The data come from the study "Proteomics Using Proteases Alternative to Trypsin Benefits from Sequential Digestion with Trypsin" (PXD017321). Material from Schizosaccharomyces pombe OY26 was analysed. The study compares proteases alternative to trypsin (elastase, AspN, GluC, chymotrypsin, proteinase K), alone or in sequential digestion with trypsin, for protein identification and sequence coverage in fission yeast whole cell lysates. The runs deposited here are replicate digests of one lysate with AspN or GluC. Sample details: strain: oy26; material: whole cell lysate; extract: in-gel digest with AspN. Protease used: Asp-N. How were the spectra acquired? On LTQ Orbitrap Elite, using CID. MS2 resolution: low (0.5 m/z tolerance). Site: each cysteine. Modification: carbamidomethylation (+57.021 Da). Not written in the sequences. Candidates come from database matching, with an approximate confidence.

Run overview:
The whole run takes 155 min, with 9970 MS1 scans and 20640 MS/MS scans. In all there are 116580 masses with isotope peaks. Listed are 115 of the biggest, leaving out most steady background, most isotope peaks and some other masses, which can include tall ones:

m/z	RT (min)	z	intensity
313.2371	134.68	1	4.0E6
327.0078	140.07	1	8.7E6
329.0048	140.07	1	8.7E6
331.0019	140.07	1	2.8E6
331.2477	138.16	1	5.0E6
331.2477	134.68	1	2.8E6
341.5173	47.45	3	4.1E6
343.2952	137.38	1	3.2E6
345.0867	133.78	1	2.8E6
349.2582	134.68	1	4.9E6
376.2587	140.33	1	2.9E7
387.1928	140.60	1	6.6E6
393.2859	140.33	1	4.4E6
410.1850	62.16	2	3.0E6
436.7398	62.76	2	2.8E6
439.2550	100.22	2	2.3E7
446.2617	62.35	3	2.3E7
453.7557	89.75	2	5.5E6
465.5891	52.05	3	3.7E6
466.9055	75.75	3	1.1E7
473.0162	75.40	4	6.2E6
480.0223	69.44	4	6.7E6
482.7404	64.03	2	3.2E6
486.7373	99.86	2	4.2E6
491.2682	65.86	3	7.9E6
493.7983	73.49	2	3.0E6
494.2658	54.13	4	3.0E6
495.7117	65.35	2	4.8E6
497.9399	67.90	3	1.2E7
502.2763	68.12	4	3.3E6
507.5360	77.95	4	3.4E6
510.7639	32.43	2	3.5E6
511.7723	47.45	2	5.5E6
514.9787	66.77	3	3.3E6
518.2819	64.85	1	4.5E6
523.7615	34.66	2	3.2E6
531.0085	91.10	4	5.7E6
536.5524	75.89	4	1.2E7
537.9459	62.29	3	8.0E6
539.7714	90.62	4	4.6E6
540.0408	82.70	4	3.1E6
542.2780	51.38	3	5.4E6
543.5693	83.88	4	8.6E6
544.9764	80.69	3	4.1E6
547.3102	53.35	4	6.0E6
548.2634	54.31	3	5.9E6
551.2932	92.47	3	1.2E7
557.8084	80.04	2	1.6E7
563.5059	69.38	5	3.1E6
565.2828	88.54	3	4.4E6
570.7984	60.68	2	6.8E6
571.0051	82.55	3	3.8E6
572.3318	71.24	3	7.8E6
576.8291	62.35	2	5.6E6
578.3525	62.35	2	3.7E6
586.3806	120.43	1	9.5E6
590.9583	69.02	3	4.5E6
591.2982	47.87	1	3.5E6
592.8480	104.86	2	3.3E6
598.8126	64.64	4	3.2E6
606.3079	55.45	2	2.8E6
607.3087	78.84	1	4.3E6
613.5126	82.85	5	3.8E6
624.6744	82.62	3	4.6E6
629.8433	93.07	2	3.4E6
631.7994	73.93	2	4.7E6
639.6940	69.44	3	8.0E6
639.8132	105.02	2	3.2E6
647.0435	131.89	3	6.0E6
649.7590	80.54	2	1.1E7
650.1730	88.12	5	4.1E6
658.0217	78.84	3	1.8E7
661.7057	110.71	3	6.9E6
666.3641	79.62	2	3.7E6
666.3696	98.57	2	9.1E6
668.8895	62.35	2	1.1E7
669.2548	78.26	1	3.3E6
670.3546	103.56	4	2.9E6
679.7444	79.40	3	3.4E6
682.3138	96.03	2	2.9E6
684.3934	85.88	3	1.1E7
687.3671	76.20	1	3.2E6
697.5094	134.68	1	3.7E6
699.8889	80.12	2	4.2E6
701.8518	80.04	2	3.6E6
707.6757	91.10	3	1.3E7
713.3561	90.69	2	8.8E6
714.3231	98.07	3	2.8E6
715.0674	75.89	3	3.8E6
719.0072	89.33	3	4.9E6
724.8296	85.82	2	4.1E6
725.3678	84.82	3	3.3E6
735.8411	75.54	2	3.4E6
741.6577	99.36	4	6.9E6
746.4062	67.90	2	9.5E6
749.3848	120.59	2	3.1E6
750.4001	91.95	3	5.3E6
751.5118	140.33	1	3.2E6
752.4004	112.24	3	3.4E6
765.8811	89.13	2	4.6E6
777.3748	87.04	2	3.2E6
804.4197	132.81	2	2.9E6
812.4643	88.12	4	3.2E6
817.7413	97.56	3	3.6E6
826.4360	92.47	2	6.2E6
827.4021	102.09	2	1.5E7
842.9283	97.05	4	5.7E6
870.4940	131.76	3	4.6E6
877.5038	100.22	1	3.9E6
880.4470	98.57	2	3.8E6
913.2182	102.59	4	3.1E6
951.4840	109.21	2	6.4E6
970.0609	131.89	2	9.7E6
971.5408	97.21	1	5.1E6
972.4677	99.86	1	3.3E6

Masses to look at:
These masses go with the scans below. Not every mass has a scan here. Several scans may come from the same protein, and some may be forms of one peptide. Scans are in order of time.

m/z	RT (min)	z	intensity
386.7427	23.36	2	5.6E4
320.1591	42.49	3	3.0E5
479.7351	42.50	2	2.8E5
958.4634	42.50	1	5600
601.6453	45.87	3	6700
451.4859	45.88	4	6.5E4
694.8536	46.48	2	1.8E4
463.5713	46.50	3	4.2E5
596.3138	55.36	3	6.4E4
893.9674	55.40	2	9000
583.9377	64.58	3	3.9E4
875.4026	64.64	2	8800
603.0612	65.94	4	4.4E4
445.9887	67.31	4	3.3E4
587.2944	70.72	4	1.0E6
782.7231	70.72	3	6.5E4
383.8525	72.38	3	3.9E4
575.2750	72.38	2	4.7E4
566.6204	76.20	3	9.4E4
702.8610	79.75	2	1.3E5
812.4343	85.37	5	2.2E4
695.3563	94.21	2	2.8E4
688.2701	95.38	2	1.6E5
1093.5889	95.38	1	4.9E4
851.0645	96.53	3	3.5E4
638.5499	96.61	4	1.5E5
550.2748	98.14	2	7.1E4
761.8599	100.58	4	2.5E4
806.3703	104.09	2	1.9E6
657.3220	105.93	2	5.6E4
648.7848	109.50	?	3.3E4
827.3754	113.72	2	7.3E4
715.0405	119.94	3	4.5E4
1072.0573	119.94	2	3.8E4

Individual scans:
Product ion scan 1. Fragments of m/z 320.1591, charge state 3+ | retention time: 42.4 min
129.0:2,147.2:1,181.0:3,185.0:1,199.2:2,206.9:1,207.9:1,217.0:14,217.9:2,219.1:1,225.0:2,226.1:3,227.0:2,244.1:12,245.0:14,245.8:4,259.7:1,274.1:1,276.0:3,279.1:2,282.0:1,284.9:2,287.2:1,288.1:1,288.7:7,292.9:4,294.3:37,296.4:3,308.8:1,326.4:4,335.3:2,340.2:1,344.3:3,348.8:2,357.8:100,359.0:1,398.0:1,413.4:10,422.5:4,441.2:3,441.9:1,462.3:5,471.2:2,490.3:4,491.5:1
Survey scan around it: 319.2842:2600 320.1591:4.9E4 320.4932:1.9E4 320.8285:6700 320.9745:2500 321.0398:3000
Ions assigned:
- y(2), 244.1
- y(4), 490.3
- y(6)++, 357.8
- b(2), 245.0
- y(7)-H2O++, 413.4
- a(2), 217.0
- y(4) isotope, 491.5
Peptide call: DESHFVPK 0.99
Protein: ATP-dependent 6-phosphofructokinase (pfk1, O42938)

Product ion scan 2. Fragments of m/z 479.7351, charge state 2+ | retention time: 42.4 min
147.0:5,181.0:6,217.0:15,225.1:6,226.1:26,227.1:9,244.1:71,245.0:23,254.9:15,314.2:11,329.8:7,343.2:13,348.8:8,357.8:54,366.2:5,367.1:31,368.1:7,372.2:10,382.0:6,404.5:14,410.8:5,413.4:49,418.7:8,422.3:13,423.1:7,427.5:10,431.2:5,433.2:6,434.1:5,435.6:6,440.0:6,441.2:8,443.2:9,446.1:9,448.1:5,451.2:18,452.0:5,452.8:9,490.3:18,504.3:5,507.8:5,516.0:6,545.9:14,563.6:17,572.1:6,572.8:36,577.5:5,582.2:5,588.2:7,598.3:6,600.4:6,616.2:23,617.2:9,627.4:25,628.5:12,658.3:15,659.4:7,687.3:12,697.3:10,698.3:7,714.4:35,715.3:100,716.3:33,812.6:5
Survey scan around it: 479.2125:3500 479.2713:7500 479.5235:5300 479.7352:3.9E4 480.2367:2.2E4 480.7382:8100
The same neutral mass as scan 1, in a different charge state and at about the same time. The peaks in common include that scan's b(2), y(2), y(4) and y(6)++.
Ions assigned:
- y(1), 147.0
- y(2), 244.1
- y(3), 343.2
- y(4), 490.3
- y(5), 627.4
- y(6), 714.4
- y(6)++, 357.8
- y(7)++, 422.3
- b(2), 245.0
- b(5), 616.2
- b(6), 715.3
- y(2)-H2O, 226.1
- b(4)-H2O, 451.2
- a(2), 217.0
- a(6), 687.3
- y(5)++ or b(3)-H2O, 314.2
- y(6)-NH3 or b(6)-H2O, 697.3
- b(4)-H2O isotope, 452.0
- b(5) isotope, 617.2
- y(5) isotope, 628.5
- b(6) isotope, 716.3
Peptide call: DESHFVPK 0.99
Protein: ATP-dependent 6-phosphofructokinase (pfk1, O42938)

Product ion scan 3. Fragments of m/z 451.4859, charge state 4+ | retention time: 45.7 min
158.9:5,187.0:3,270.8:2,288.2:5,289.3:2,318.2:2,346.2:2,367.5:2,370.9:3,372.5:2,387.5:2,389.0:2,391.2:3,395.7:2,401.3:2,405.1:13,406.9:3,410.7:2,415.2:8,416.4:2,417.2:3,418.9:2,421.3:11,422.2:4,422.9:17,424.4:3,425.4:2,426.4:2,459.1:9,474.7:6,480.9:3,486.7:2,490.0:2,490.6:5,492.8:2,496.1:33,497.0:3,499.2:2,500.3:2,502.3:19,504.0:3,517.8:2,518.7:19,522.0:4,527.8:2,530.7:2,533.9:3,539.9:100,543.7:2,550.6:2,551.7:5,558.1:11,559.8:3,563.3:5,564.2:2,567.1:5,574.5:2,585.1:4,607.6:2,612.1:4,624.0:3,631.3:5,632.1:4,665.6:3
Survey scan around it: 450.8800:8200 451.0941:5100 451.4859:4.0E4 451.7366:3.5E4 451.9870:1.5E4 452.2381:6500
Ions assigned:
- y(2), 288.2
- y(3), 417.2
- y(8)++, 496.1
- y(11)+++, 459.1
- y(12)+++, 502.3
- y(13)+++, 539.9
- b(2), 187.0
Peptide call: DAIEKKQFAHAM(+15.99)ELR 0.99
Protein: ATP-dependent 6-phosphofructokinase (pfk1, O42938)

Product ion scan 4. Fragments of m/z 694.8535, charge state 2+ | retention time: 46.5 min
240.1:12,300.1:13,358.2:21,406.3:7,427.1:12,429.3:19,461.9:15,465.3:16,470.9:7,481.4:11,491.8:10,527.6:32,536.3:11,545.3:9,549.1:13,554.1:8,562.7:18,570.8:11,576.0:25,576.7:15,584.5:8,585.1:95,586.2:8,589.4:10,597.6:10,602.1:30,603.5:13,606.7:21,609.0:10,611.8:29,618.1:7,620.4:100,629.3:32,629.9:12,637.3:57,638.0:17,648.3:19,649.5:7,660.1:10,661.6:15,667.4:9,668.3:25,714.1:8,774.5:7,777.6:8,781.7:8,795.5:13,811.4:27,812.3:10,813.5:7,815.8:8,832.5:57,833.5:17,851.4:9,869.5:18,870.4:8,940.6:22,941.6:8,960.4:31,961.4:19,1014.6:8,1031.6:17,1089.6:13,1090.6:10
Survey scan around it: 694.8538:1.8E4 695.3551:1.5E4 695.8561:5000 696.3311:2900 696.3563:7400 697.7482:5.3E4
Ions assigned:
- y(3), 358.2
- y(7), 832.5
- y(8), 960.4
- y(9), 1089.6
- y(9)++, 545.3
- y(10)++, 602.1
- y(11)++, 637.3
- b(3), 300.1
- b(7), 813.5
- b(9), 1031.6
- b(10)++, 585.1
- b(11)++, 620.4
- b(6)-H2O, 667.4
- b(7)-H2O, 795.5
- b(9)-NH3, 1014.6
- y(4) or b(4), 429.3
- y(7) isotope, 833.5
- y(8) isotope, 961.4
- y(9) isotope, 1090.6
Peptide call: DAIEKKQFAHAM 0.99
Protein: ATP-dependent 6-phosphofructokinase (pfk1, O42938)

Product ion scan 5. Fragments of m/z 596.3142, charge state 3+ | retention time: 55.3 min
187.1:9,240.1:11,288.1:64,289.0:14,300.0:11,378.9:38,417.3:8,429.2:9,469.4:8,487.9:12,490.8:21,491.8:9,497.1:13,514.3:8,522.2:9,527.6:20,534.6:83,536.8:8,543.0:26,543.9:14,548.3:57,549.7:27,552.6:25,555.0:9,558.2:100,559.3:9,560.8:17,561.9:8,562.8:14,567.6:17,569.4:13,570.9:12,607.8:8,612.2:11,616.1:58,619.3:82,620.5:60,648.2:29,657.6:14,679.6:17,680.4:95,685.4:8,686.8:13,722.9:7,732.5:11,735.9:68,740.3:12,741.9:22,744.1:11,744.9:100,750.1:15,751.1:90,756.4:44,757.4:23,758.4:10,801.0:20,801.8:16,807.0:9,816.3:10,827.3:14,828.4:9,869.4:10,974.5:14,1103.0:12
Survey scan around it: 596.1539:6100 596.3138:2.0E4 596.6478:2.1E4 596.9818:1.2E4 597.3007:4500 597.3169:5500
Relative to scan 3, the neutral mass is about 15.99 Da lighter. Shared peaks include scan 3's b(2), y(2) and y(3). Moved by the same mass, divided by the ion's charge: that scan's y(8)++ to 487.9, y(13)+++ to 534.6.
Ions assigned:
- y(2), 288.1
- y(3), 417.3
- y(4), 548.3
- y(5), 619.3
- y(6), 756.4
- y(6)++, 378.9
- y(7), 827.3
- y(8), 974.5
- y(8)++, 487.9
- y(10)++, 616.1
- y(13)++, 801.0
- y(13)+++, 534.6
- y(14)+++, 558.2
- b(2), 187.1
- b(3), 300.0
- b(4), 429.2
- b(6), 685.4
- b(14)++, 807.0
- y(6) isotope, 757.4
- y(7) isotope, 828.4
Peptide call: DAIEKKQFAHAMELR 0.99
Protein: ATP-dependent 6-phosphofructokinase (pfk1, O42938)

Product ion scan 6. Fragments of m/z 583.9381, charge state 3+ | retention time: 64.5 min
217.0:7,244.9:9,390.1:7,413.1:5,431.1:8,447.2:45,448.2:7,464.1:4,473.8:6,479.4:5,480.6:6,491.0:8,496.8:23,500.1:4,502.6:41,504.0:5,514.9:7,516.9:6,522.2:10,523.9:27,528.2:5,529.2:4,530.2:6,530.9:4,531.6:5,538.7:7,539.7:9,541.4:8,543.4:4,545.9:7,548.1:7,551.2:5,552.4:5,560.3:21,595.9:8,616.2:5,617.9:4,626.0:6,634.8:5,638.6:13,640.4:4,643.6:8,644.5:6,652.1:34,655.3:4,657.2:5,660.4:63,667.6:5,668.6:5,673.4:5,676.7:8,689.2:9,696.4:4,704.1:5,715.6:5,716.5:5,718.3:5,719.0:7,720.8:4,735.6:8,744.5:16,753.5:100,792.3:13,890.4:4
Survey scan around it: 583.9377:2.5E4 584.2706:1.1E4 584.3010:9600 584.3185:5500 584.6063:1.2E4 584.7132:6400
Ions assigned:
- y(3), 390.1
- y(4), 447.2
- y(5), 560.3
- y(6), 689.2
- y(9), 890.4
- y(10)++, 523.9
- y(12)++, 660.4
- y(13)++, 753.5
- y(13)+++, 502.6
- b(2), 244.9
- b(3), 431.1
- b(11)++, 652.1
- y(13)-H2O++, 744.5
- b(3)-H2O, 413.1
- b(9)-H2O++, 522.2
- y(4) isotope, 448.2
Peptide call: DEWCIRGGSEIGTNR 0.99
Protein: ATP-dependent 6-phosphofructokinase (pfk1, O42938)

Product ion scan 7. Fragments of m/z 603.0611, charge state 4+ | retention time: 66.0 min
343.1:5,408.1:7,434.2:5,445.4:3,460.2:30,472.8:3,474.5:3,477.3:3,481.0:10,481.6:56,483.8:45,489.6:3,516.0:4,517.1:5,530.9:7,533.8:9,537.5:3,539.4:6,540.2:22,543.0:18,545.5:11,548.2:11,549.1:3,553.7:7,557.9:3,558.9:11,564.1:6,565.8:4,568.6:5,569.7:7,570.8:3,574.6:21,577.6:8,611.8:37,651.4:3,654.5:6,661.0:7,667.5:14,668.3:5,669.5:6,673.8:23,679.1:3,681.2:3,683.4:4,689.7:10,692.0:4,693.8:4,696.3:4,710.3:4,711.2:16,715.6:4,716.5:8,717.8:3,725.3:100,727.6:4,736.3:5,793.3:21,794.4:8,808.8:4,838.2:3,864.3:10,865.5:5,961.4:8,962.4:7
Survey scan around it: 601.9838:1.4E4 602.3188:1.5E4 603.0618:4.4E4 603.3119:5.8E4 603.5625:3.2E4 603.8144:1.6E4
Ions assigned:
- y(4), 434.2
- y(5), 548.2
- y(7), 736.3
- y(8), 793.3
- y(9), 864.3
- y(10), 961.4
- y(10)++, 481.6
- y(12)++, 545.5
- b(9)++, 543.0
- b(10)++, 611.8
- b(12)++, 689.7
- b(12)+++, 460.2
- b(13)++, 725.3
- b(13)+++, 483.8
- b(16)+++, 558.9
- b(17)+++, 577.6
- y(5) isotope, 549.1
- y(8) isotope, 794.4
Peptide call: DERMRVAIIHVGAPAGGMNSATR 0.99
Protein: ATP-dependent 6-phosphofructokinase (pfk1, O42938)

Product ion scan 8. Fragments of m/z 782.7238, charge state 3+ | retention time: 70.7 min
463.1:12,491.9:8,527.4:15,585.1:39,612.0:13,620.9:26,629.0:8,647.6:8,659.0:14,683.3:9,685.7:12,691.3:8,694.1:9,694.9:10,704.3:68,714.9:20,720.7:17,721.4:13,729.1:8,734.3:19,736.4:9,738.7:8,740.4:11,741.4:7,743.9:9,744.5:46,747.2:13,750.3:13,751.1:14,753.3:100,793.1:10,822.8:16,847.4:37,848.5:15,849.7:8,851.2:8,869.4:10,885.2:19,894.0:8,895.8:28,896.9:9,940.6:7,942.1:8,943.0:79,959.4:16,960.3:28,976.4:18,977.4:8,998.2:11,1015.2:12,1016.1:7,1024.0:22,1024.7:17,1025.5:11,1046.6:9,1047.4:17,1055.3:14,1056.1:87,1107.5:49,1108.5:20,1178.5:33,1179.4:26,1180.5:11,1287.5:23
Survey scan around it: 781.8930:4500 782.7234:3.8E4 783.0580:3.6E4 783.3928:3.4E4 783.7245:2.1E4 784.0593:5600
Compared with scan 5, this peptide measures about 559.23 Da heavier. Shifted by that mass, divided by the ion's charge: scan 5's y(2) to 847.4 (y(7) here), y(3) to 976.4 (y(8) here), y(4) to 1107.5 (y(9) here), y(5) to 1178.5 (y(10) here), y(14)+++ to 744.5 (y(19)+++ here).
Ions assigned:
- y(4), 463.1
- y(6), 734.3
- y(7), 847.4
- y(8), 976.4
- y(9), 1107.5
- y(10), 1178.5
- y(12)++, 694.1
- y(17)++, 1024.0
- y(17)+++, 683.3
- y(19)+++, 744.5
- b(10)++, 585.1
- b(13)++, 750.3
- b(15)++, 885.2
- b(16)++, 943.0
- b(18)+++, 704.3
- b(19)+++, 753.3
- b(18)-H2O++, 1046.6
- y(16)++ or y(8)-NH3, 959.4
- y(7) isotope, 848.5
- y(8) isotope, 977.4
- y(9) isotope, 1108.5
- y(10) isotope, 1179.4
Peptide call: DAIEKKQFAHAMELRDPEFA 0.99
Protein: ATP-dependent 6-phosphofructokinase (pfk1, O42938)

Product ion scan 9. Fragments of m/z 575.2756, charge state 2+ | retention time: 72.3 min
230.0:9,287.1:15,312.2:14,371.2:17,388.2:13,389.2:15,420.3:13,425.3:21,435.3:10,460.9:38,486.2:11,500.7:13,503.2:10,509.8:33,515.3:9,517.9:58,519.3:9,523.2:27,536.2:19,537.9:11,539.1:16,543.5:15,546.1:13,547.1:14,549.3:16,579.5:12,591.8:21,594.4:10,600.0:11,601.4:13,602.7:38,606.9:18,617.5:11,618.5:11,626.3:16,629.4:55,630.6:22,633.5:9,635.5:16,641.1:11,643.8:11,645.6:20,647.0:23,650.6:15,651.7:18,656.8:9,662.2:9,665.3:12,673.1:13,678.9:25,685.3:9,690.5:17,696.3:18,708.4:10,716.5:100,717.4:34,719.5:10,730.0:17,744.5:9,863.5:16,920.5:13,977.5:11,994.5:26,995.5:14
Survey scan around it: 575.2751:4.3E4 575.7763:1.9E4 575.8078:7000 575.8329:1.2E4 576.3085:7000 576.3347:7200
Ions assigned:
- y(2), 312.2
- y(3), 425.3
- y(5), 629.4
- y(6), 716.5
- y(7), 863.5
- y(8), 920.5
- y(8)++, 460.9
- y(9)++, 517.9
- b(2), 230.0
- b(3), 287.1
- b(9), 994.5
- b(5)-H2O, 503.2
- b(7)-NH3, 708.4
- b(9)-NH3, 977.5
- y(6) isotope, 717.4
- b(9) isotope, 995.5
Peptide call: DNGFSGFLRH 0.99
Protein: ATP-dependent 6-phosphofructokinase (pfk1, O42938)

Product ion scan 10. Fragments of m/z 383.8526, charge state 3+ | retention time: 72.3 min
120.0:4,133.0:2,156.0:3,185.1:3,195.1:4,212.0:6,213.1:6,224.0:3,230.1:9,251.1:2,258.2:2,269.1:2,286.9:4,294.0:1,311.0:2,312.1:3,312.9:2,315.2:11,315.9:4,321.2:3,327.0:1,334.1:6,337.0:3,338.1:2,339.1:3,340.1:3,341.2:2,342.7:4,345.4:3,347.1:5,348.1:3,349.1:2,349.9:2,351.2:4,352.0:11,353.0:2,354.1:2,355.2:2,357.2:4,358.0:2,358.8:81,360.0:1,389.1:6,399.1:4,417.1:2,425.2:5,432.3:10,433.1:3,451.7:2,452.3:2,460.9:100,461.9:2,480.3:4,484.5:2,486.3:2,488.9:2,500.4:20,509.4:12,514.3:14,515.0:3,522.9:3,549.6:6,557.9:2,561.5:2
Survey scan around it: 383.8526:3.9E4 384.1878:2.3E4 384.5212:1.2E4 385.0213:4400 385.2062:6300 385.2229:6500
The same neutral mass as scan 9, at another charge and at about the same time. Shared peaks include that scan's b(2), y(2), y(3) and y(8)++.
Ions assigned:
- y(1), 156.0
- y(2), 312.1
- y(3), 425.2
- y(5)++, 315.2
- y(6)++, 358.8
- y(7)++, 432.3
- y(8)++, 460.9
- b(2), 230.1
- immonium F, 120.0
Peptide call: DNGFSGFLRH 0.99
Protein: ATP-dependent 6-phosphofructokinase (pfk1, O42938)

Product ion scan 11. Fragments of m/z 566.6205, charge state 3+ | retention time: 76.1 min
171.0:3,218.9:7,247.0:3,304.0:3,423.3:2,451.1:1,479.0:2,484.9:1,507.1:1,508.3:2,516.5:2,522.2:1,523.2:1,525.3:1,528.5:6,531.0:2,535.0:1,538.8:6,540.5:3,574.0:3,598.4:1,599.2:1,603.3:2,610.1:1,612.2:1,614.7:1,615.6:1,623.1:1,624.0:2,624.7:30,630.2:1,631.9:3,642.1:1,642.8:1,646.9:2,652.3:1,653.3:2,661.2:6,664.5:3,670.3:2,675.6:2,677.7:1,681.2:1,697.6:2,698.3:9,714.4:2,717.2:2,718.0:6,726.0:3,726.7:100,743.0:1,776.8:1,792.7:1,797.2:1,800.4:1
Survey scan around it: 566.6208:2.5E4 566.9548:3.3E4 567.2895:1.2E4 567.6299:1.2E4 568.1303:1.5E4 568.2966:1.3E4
Ions assigned:
- y(9)++, 574.0
- y(10)++, 624.7
- y(11)++, 698.3
- y(12)++, 726.7
- y(13)+++, 528.5
- b(2), 247.0
- b(3), 304.0
- a(2), 218.9
Peptide call: DMGFTAFKFQQHKI 0.99
Protein: ATP-dependent 6-phosphofructokinase (pfk1, O42938)

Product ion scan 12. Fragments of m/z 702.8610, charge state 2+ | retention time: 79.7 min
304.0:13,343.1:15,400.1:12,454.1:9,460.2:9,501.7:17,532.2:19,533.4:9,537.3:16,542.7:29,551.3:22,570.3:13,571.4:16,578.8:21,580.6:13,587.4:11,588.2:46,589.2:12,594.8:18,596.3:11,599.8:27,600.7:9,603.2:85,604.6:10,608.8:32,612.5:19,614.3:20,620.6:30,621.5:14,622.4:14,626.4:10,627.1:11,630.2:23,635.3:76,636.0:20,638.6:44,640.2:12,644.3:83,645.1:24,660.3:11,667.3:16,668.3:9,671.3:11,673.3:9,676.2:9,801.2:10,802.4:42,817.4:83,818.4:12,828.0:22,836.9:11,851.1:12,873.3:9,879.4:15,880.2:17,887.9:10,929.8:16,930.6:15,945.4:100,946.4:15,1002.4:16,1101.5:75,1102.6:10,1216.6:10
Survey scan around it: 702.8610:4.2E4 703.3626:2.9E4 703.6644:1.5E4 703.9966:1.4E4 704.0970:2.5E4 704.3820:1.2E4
Ions assigned:
- y(3), 304.0
- y(5), 460.2
- y(6), 588.2
- y(8), 802.4
- b(4), 532.2
- b(5), 603.2
- b(7), 817.4
- b(8), 945.4
- b(9), 1002.4
- b(10), 1101.5
- b(11), 1216.6
- b(11)++, 608.8
- b(12)++, 644.3
- y(6)-H2O, 570.3
- y(6) isotope, 589.2
- b(7) isotope, 818.4
- b(8) isotope, 946.4
- b(10) isotope, 1102.6
Peptide call: DRM(+15.99)LATLQGVDAV 0.99
Protein: ATP-dependent 6-phosphofructokinase (pfk1, O42938)

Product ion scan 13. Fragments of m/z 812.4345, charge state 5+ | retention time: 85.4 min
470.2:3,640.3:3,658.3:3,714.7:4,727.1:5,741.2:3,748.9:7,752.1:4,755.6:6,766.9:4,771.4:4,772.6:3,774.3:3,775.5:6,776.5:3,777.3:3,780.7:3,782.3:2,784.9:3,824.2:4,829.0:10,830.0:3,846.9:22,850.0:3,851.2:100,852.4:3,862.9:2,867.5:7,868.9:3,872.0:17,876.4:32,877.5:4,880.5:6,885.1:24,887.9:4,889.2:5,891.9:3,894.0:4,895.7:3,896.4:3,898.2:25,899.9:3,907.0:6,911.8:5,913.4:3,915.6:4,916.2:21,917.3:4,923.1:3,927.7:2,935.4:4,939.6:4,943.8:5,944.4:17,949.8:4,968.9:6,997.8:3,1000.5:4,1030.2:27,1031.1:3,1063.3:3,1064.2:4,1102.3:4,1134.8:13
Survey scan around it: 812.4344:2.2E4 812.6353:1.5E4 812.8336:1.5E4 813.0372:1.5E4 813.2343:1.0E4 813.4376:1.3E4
Ions assigned:
- y(28)+++, 1030.2
- b(5), 470.2
- b(7), 658.3
- b(18)++, 898.2
Peptide call: DAVLASTPDTPSPMIAINGNKINRKPLM(+15.99)EAVKLTHEVA 0.65 / DAVLASTPDTPSPM(+15.99)IAINGNKINRKPLMEAVKLTHEVA 0.25
The fragments leave the site open.
Protein: ATP-dependent 6-phosphofructokinase (pfk1, O42938)

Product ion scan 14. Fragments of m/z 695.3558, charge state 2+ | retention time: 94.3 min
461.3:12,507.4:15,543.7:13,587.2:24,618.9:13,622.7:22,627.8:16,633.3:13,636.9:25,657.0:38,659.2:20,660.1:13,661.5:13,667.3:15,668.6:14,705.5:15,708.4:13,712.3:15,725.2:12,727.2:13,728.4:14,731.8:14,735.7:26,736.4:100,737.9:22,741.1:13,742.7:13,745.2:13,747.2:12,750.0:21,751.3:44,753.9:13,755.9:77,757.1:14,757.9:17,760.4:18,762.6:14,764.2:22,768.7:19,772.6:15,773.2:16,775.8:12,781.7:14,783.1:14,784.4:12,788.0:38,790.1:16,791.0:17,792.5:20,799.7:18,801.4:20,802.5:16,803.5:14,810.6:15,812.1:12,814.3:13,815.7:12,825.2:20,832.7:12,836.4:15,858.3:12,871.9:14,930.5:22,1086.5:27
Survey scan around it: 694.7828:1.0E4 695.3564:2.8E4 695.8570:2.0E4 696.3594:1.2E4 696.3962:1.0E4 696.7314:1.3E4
Ions assigned:
- b(5), 587.2
- b(7), 801.4
- b(8), 930.5
- b(10), 1086.5
- b(7)-NH3, 784.4
Peptide call: DRMLATLQ(+0.98)GVDAV 0.30
Protein: ATP-dependent 6-phosphofructokinase (pfk1, O42938), if the peptide is right

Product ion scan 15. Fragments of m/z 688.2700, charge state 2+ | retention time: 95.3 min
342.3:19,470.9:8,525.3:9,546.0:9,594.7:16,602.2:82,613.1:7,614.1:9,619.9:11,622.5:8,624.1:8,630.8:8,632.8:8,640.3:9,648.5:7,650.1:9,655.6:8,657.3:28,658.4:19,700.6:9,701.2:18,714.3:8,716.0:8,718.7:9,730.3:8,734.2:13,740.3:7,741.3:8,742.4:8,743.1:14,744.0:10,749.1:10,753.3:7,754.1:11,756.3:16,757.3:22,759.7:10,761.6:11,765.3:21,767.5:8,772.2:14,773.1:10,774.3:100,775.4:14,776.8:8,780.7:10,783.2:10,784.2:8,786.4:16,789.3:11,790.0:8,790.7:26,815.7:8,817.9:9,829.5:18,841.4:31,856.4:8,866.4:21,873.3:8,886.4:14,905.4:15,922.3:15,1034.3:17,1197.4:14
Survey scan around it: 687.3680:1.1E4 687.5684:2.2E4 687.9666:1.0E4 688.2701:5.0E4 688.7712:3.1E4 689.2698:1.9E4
Ions assigned:
- y(2), 342.3
- y(4), 602.2
- y(5), 701.2
- y(6), 772.2
- y(7), 886.4
- b(7), 774.3
- b(8), 905.4
- b(9), 1034.3
- b(10), 1197.4
- b(6)-H2O, 657.3
- b(7)-H2O, 756.3
- b(7)-NH3, 757.3
- b(7) isotope, 775.4
Peptide call: DTCLNAVMEYC 0.99
Protein: ATP-dependent 6-phosphofructokinase (pfk1, O42938)

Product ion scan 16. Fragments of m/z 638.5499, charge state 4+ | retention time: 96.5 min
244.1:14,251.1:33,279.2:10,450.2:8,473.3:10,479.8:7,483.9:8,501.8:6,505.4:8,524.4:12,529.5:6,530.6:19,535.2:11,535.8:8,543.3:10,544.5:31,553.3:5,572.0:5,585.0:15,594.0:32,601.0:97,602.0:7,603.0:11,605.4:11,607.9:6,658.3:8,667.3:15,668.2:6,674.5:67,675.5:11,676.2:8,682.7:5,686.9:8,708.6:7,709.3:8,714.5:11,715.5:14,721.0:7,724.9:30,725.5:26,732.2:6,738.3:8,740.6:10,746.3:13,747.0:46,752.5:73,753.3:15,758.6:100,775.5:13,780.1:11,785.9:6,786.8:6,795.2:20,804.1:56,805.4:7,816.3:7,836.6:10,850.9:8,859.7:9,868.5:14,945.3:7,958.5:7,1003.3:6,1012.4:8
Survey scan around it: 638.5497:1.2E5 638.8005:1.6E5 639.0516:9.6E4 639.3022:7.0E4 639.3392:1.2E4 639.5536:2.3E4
Ions assigned:
- y(2), 244.1
- y(6), 714.5
- y(8), 958.5
- y(8)++, 479.8
- y(9)++, 544.5
- y(10)++, 601.0
- y(11)++, 674.5
- y(11)+++, 450.2
- y(12)++, 724.9
- y(13)++, 775.5
- y(14)++, 804.1
- y(15)++, 868.5
- y(19)+++, 758.6
- b(2), 279.2
- b(6), 816.3
- b(7), 945.3
- b(8)++, 501.8
- b(10)++, 603.0
- b(10)-H2O++, 594.0
- b(11)-H2O++, 667.3
- a(2), 251.1
- b(7)++ or y(4)-NH3, 473.3
Peptide call: DYLHTWEGTTFIEDESHFVPK 0.99
Protein: ATP-dependent 6-phosphofructokinase (pfk1, O42938)

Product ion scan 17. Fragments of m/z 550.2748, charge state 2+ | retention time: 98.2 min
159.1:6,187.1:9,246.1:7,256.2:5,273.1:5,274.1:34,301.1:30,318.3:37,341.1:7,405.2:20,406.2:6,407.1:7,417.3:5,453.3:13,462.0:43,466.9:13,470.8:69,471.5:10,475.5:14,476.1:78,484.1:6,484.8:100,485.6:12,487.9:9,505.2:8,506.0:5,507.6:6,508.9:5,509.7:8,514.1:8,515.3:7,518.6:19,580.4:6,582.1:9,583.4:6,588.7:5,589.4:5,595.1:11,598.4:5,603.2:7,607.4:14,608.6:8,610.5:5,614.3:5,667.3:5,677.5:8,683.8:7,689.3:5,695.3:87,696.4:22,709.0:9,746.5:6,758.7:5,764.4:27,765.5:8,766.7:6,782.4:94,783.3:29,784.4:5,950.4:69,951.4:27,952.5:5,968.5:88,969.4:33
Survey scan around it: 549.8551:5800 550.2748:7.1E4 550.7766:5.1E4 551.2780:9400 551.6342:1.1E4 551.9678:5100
Ions assigned:
- y(2), 318.3
- y(3), 405.2
- b(4), 453.3
- b(5), 582.1
- b(6), 695.3
- b(7), 782.4
- b(8), 968.5
- b(8)++, 484.8
- b(6)-H2O, 677.5
- b(7)-H2O, 764.4
- b(8)-H2O, 950.4
- immonium W, 159.1
- y(3) isotope, 406.2
- b(6) isotope, 696.4
- b(7)-H2O isotope, 765.5
- b(7) isotope, 783.3
- b(8)-H2O isotope, 951.4
- b(8) isotope, 969.4
Peptide call: DSIHELSWI 0.99
Protein: ATP-dependent 6-phosphofructokinase (pfk1, O42938)

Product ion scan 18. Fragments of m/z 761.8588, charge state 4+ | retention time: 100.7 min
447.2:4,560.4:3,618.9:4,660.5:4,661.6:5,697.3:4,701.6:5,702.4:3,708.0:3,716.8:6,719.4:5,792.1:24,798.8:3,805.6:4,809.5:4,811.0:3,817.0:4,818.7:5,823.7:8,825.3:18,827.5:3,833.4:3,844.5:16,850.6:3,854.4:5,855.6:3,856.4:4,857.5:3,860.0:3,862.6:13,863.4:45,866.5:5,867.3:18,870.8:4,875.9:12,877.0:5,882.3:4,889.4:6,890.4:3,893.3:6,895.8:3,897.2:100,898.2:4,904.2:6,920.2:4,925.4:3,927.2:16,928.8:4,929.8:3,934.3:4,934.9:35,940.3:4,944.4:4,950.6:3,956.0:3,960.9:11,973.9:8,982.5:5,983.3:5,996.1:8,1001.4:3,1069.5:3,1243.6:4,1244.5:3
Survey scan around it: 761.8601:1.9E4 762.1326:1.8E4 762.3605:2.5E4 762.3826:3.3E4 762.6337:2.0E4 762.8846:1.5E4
Ions assigned:
- y(4), 447.2
- y(5), 560.4
- y(8), 833.4
- y(15)++, 875.9
- y(17)++, 982.5
- b(14)++, 863.4
Peptide call: DSIHELSWIDVDEWCIRGGSEIGTNR 0.90
Protein: ATP-dependent 6-phosphofructokinase (pfk1, O42938)

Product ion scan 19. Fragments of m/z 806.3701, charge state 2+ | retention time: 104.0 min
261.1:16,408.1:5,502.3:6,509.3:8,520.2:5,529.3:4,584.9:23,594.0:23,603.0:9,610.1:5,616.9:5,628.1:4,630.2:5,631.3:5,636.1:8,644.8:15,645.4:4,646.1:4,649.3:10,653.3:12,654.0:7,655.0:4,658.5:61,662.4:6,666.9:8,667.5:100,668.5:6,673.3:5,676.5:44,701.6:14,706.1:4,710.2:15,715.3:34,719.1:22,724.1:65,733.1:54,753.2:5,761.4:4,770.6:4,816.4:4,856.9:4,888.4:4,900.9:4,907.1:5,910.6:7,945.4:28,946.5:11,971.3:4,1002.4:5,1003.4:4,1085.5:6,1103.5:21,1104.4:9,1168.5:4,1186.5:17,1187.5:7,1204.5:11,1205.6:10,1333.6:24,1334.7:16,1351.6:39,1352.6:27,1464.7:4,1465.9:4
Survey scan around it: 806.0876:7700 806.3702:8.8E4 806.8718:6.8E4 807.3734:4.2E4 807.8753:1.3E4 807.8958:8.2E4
Relative to scan 16, the neutral mass is about 939.44 Da lighter. Recurring here: that scan's b(6), b(7) and b(10)++.
Ions assigned:
- y(3), 408.1
- y(4), 509.3
- y(11), 1333.6
- b(4), 529.3
- b(5), 630.2
- b(6), 816.4
- b(7), 945.4
- b(8), 1002.4
- b(9), 1103.5
- b(10), 1204.5
- b(10)++, 603.0
- b(11), 1351.6
- b(11)++, 676.5
- b(12), 1464.7
- b(12)++, 733.1
- y(6)-H2O, 649.3
- y(11)-H2O++, 658.5
- b(9)-H2O, 1085.5
- b(10)-H2O, 1186.5
- y(2) or b(2)-H2O, 261.1
- b(7) isotope, 946.5
- b(9) isotope, 1104.4
- b(10) isotope, 1205.6
- y(11) isotope, 1334.7
- b(11) isotope, 1352.6
- b(12) isotope, 1465.9
Peptide call: DYLHTWEGTTFIE 0.99
Protein: ATP-dependent 6-phosphofructokinase (pfk1, O42938)

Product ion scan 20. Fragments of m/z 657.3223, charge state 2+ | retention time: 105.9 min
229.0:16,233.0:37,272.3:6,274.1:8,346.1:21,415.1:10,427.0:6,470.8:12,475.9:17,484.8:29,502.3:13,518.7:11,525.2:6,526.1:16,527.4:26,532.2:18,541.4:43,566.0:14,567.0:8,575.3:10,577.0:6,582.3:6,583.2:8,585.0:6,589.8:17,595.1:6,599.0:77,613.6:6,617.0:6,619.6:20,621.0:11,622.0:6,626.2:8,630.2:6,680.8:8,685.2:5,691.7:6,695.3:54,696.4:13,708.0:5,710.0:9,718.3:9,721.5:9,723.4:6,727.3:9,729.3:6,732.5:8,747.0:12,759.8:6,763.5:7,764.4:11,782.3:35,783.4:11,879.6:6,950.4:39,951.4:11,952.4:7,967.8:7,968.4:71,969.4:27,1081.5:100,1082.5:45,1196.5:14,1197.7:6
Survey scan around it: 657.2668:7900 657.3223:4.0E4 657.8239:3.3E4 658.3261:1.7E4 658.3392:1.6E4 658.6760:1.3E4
Relative to scan 17, the neutral mass is about 214.10 Da heavier. Recurring here: scan 17's b(5), b(6), b(7), b(8) and b(8)++. Shifted by that mass: that scan's y(2) to 532.2 (y(4) here).
Ions assigned:
- y(2), 233.0
- y(3), 346.1
- y(4), 532.2
- b(5), 582.3
- b(6), 695.3
- b(7), 782.3
- b(8), 968.4
- b(8)++, 484.8
- b(9), 1081.5
- b(9)++, 541.4
- b(10), 1196.5
- b(10)++, 599.0
- b(7)-H2O, 764.4
- b(8)-H2O, 950.4
- b(6) isotope, 696.4
- b(7) isotope, 783.4
- b(8)-H2O isotope, 951.4
- b(8) isotope, 969.4
- b(9) isotope, 1082.5
Peptide call: DSIHELSWIDV 0.99
Protein: ATP-dependent 6-phosphofructokinase (pfk1, O42938)

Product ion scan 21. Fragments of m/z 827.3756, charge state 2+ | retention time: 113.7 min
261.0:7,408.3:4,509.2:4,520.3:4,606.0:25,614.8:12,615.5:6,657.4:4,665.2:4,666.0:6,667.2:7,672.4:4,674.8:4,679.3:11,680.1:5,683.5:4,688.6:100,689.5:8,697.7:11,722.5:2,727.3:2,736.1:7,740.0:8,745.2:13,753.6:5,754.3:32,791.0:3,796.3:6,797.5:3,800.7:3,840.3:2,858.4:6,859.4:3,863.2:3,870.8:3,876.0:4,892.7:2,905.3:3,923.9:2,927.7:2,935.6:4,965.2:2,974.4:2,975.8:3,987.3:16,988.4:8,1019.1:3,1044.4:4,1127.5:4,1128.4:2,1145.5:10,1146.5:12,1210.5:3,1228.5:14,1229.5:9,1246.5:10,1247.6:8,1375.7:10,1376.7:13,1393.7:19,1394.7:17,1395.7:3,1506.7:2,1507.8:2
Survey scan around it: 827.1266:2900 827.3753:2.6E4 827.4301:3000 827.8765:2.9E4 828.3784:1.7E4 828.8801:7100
Compared with scan 19, the neutral mass is about 42.01 Da heavier. The peaks in common include scan 19's y(3) and y(4). Moved by the same mass: that scan's b(6) to 858.4, b(7) to 987.3, b(8) to 1044.4, b(9) to 1145.5, b(10) to 1246.5.
Ions assigned:
- y(2), 261.0
- y(3), 408.3
- y(4), 509.2
- y(7), 796.3
- b(6), 858.4
- b(7), 987.3
- b(8), 1044.4
- b(9), 1145.5
- b(10), 1246.5
- b(11), 1393.7
- b(11)++, 697.7
- b(12), 1506.7
- b(12)++, 754.3
- b(6)-H2O, 840.3
- b(9)-H2O, 1127.5
- b(10)-H2O, 1228.5
- b(10)-H2O++, 614.8
- b(11)-H2O, 1375.7
- b(11)-H2O++, 688.6
- b(6) isotope, 859.4
- b(7) isotope, 988.4
- b(9)-H2O isotope, 1128.4
- b(10)-H2O isotope, 1229.5
- b(10) isotope, 1247.6
- b(11) isotope, 1394.7
- b(12) isotope, 1507.8
Peptide call: (+42.01)-DYLHTWEGTTFIE 0.65
Protein: ATP-dependent 6-phosphofructokinase (pfk1, O42938), if the peptide is right

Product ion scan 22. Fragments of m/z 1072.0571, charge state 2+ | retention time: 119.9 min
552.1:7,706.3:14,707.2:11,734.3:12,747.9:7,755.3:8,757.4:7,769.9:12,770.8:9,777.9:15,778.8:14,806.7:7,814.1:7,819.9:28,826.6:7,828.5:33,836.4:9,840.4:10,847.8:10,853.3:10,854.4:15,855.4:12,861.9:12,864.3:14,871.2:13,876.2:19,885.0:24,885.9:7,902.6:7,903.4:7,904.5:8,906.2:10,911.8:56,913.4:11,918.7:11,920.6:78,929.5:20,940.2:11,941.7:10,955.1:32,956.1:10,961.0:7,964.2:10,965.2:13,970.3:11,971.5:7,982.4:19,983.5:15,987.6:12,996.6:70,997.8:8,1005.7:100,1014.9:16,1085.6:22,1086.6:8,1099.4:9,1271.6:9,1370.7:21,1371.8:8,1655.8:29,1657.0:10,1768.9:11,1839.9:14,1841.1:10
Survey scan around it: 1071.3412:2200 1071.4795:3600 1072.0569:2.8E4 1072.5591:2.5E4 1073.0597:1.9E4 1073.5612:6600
Ions assigned:
- b(8), 929.5
- b(10), 1085.6
- b(12), 1271.6
- b(13), 1370.7
- b(16), 1655.8
- b(16)++, 828.5
- b(17), 1768.9
- b(17)++, 885.0
- b(18), 1839.9
- b(18)++, 920.6
- b(19)++, 964.2
- y(8)-H2O, 755.3
- y(9)-H2O, 854.4
- b(19)-H2O++, 955.1
- y(20)-H2O++ or b(20)-H2O++, 1005.7
- b(10) isotope, 1086.6
- b(13) isotope, 1371.8
- b(16) isotope, 1657.0
- b(18) isotope, 1841.1
Peptide call: DRMLATLQGVDAVDAVLASTP 0.99
Protein: ATP-dependent 6-phosphofructokinase (pfk1, O42938)

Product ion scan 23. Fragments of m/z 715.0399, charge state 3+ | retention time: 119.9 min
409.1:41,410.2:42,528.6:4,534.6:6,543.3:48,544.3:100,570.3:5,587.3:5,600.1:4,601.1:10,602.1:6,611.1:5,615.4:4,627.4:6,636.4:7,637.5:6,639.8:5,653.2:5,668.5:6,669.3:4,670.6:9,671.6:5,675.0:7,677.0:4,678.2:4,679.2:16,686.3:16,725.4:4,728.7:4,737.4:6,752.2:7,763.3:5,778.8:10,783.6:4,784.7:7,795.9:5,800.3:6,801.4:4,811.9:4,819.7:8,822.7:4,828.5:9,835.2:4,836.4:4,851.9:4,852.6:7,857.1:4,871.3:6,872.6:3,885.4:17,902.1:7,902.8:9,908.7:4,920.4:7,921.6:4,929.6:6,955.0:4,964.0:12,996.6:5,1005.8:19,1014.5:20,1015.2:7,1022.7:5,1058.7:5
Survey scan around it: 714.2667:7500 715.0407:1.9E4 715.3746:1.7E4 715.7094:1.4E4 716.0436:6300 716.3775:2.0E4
The same neutral mass as scan 22, in a different charge state and at about the same time. Shared peaks include that scan's b(8), b(16)++, b(17)++ and b(19)++.
Ions assigned:
- b(8), 929.6
- b(10)++, 543.3
- b(11)++, 601.1
- b(13)++, 686.3
- b(15)++, 778.8
- b(16)++, 828.5
- b(17)++, 885.4
- b(19)++, 964.0
- y(20)++ or b(20)++, 1014.5
Peptide call: DRMLATLQGVDAVDAVLASTP 0.99
Protein: ATP-dependent 6-phosphofructokinase (pfk1, O42938)

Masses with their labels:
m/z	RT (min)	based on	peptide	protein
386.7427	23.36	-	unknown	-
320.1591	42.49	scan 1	DESHFVPK	pfk1
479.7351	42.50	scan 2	DESHFVPK	pfk1
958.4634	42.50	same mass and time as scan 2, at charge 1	DESHFVPK	pfk1
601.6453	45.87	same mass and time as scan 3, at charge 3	DAIEKKQFAHAM(+15.99)ELR	pfk1
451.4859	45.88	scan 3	DAIEKKQFAHAM(+15.99)ELR	pfk1
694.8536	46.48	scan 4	DAIEKKQFAHAM	pfk1
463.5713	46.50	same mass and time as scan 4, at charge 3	DAIEKKQFAHAM	pfk1
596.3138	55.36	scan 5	DAIEKKQFAHAMELR	pfk1
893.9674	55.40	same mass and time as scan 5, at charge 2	DAIEKKQFAHAMELR	pfk1
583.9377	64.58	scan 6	DEWCIRGGSEIGTNR	pfk1
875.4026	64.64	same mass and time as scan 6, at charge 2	DEWCIRGGSEIGTNR	pfk1
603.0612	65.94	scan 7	DERMRVAIIHVGAPAGGMNSATR	pfk1
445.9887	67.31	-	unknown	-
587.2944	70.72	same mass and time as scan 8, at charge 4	DAIEKKQFAHAMELRDPEFA	pfk1
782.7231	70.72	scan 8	DAIEKKQFAHAMELRDPEFA	pfk1
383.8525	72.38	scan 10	DNGFSGFLRH	pfk1
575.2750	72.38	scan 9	DNGFSGFLRH	pfk1
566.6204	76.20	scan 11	DMGFTAFKFQQHKI	pfk1
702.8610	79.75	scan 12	DRM(+15.99)LATLQGVDAV	pfk1
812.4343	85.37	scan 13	DAVLASTPDTPSPMIAINGNKINRKPLM(+15.99)EAVKLTHEVA (site uncertain)	pfk1
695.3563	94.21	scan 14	DRMLATLQ(+0.98)GVDAV (only a guess)	pfk1, if the peptide is right
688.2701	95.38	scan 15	DTCLNAVMEYC	pfk1
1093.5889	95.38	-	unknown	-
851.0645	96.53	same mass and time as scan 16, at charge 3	DYLHTWEGTTFIEDESHFVPK	pfk1
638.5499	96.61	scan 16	DYLHTWEGTTFIEDESHFVPK	pfk1
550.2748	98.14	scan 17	DSIHELSWI	pfk1
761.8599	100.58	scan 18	DSIHELSWIDVDEWCIRGGSEIGTNR	pfk1
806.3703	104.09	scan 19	DYLHTWEGTTFIE	pfk1
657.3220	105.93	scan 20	DSIHELSWIDV	pfk1
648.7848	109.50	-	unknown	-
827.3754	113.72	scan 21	(+42.01)-DYLHTWEGTTFIE (uncertain)	pfk1, if the peptide is right
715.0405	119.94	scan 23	DRMLATLQGVDAVDAVLASTP	pfk1
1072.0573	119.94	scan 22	DRMLATLQGVDAVDAVLASTP	pfk1

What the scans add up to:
- Scans 1, 2, 3, 4, 5, 6, 7, 8, 9, 10, 11, 12, 13, 15, 16, 17, 18, 19, 20, 22 and 23: 17 peptides of ATP-dependent 6-phosphofructokinase (pfk1, O42938). These scans cover residues 489-603, 620-655, 661-674 and 727-737 of its 942 residues. Scans 14 and 21 may belong here too.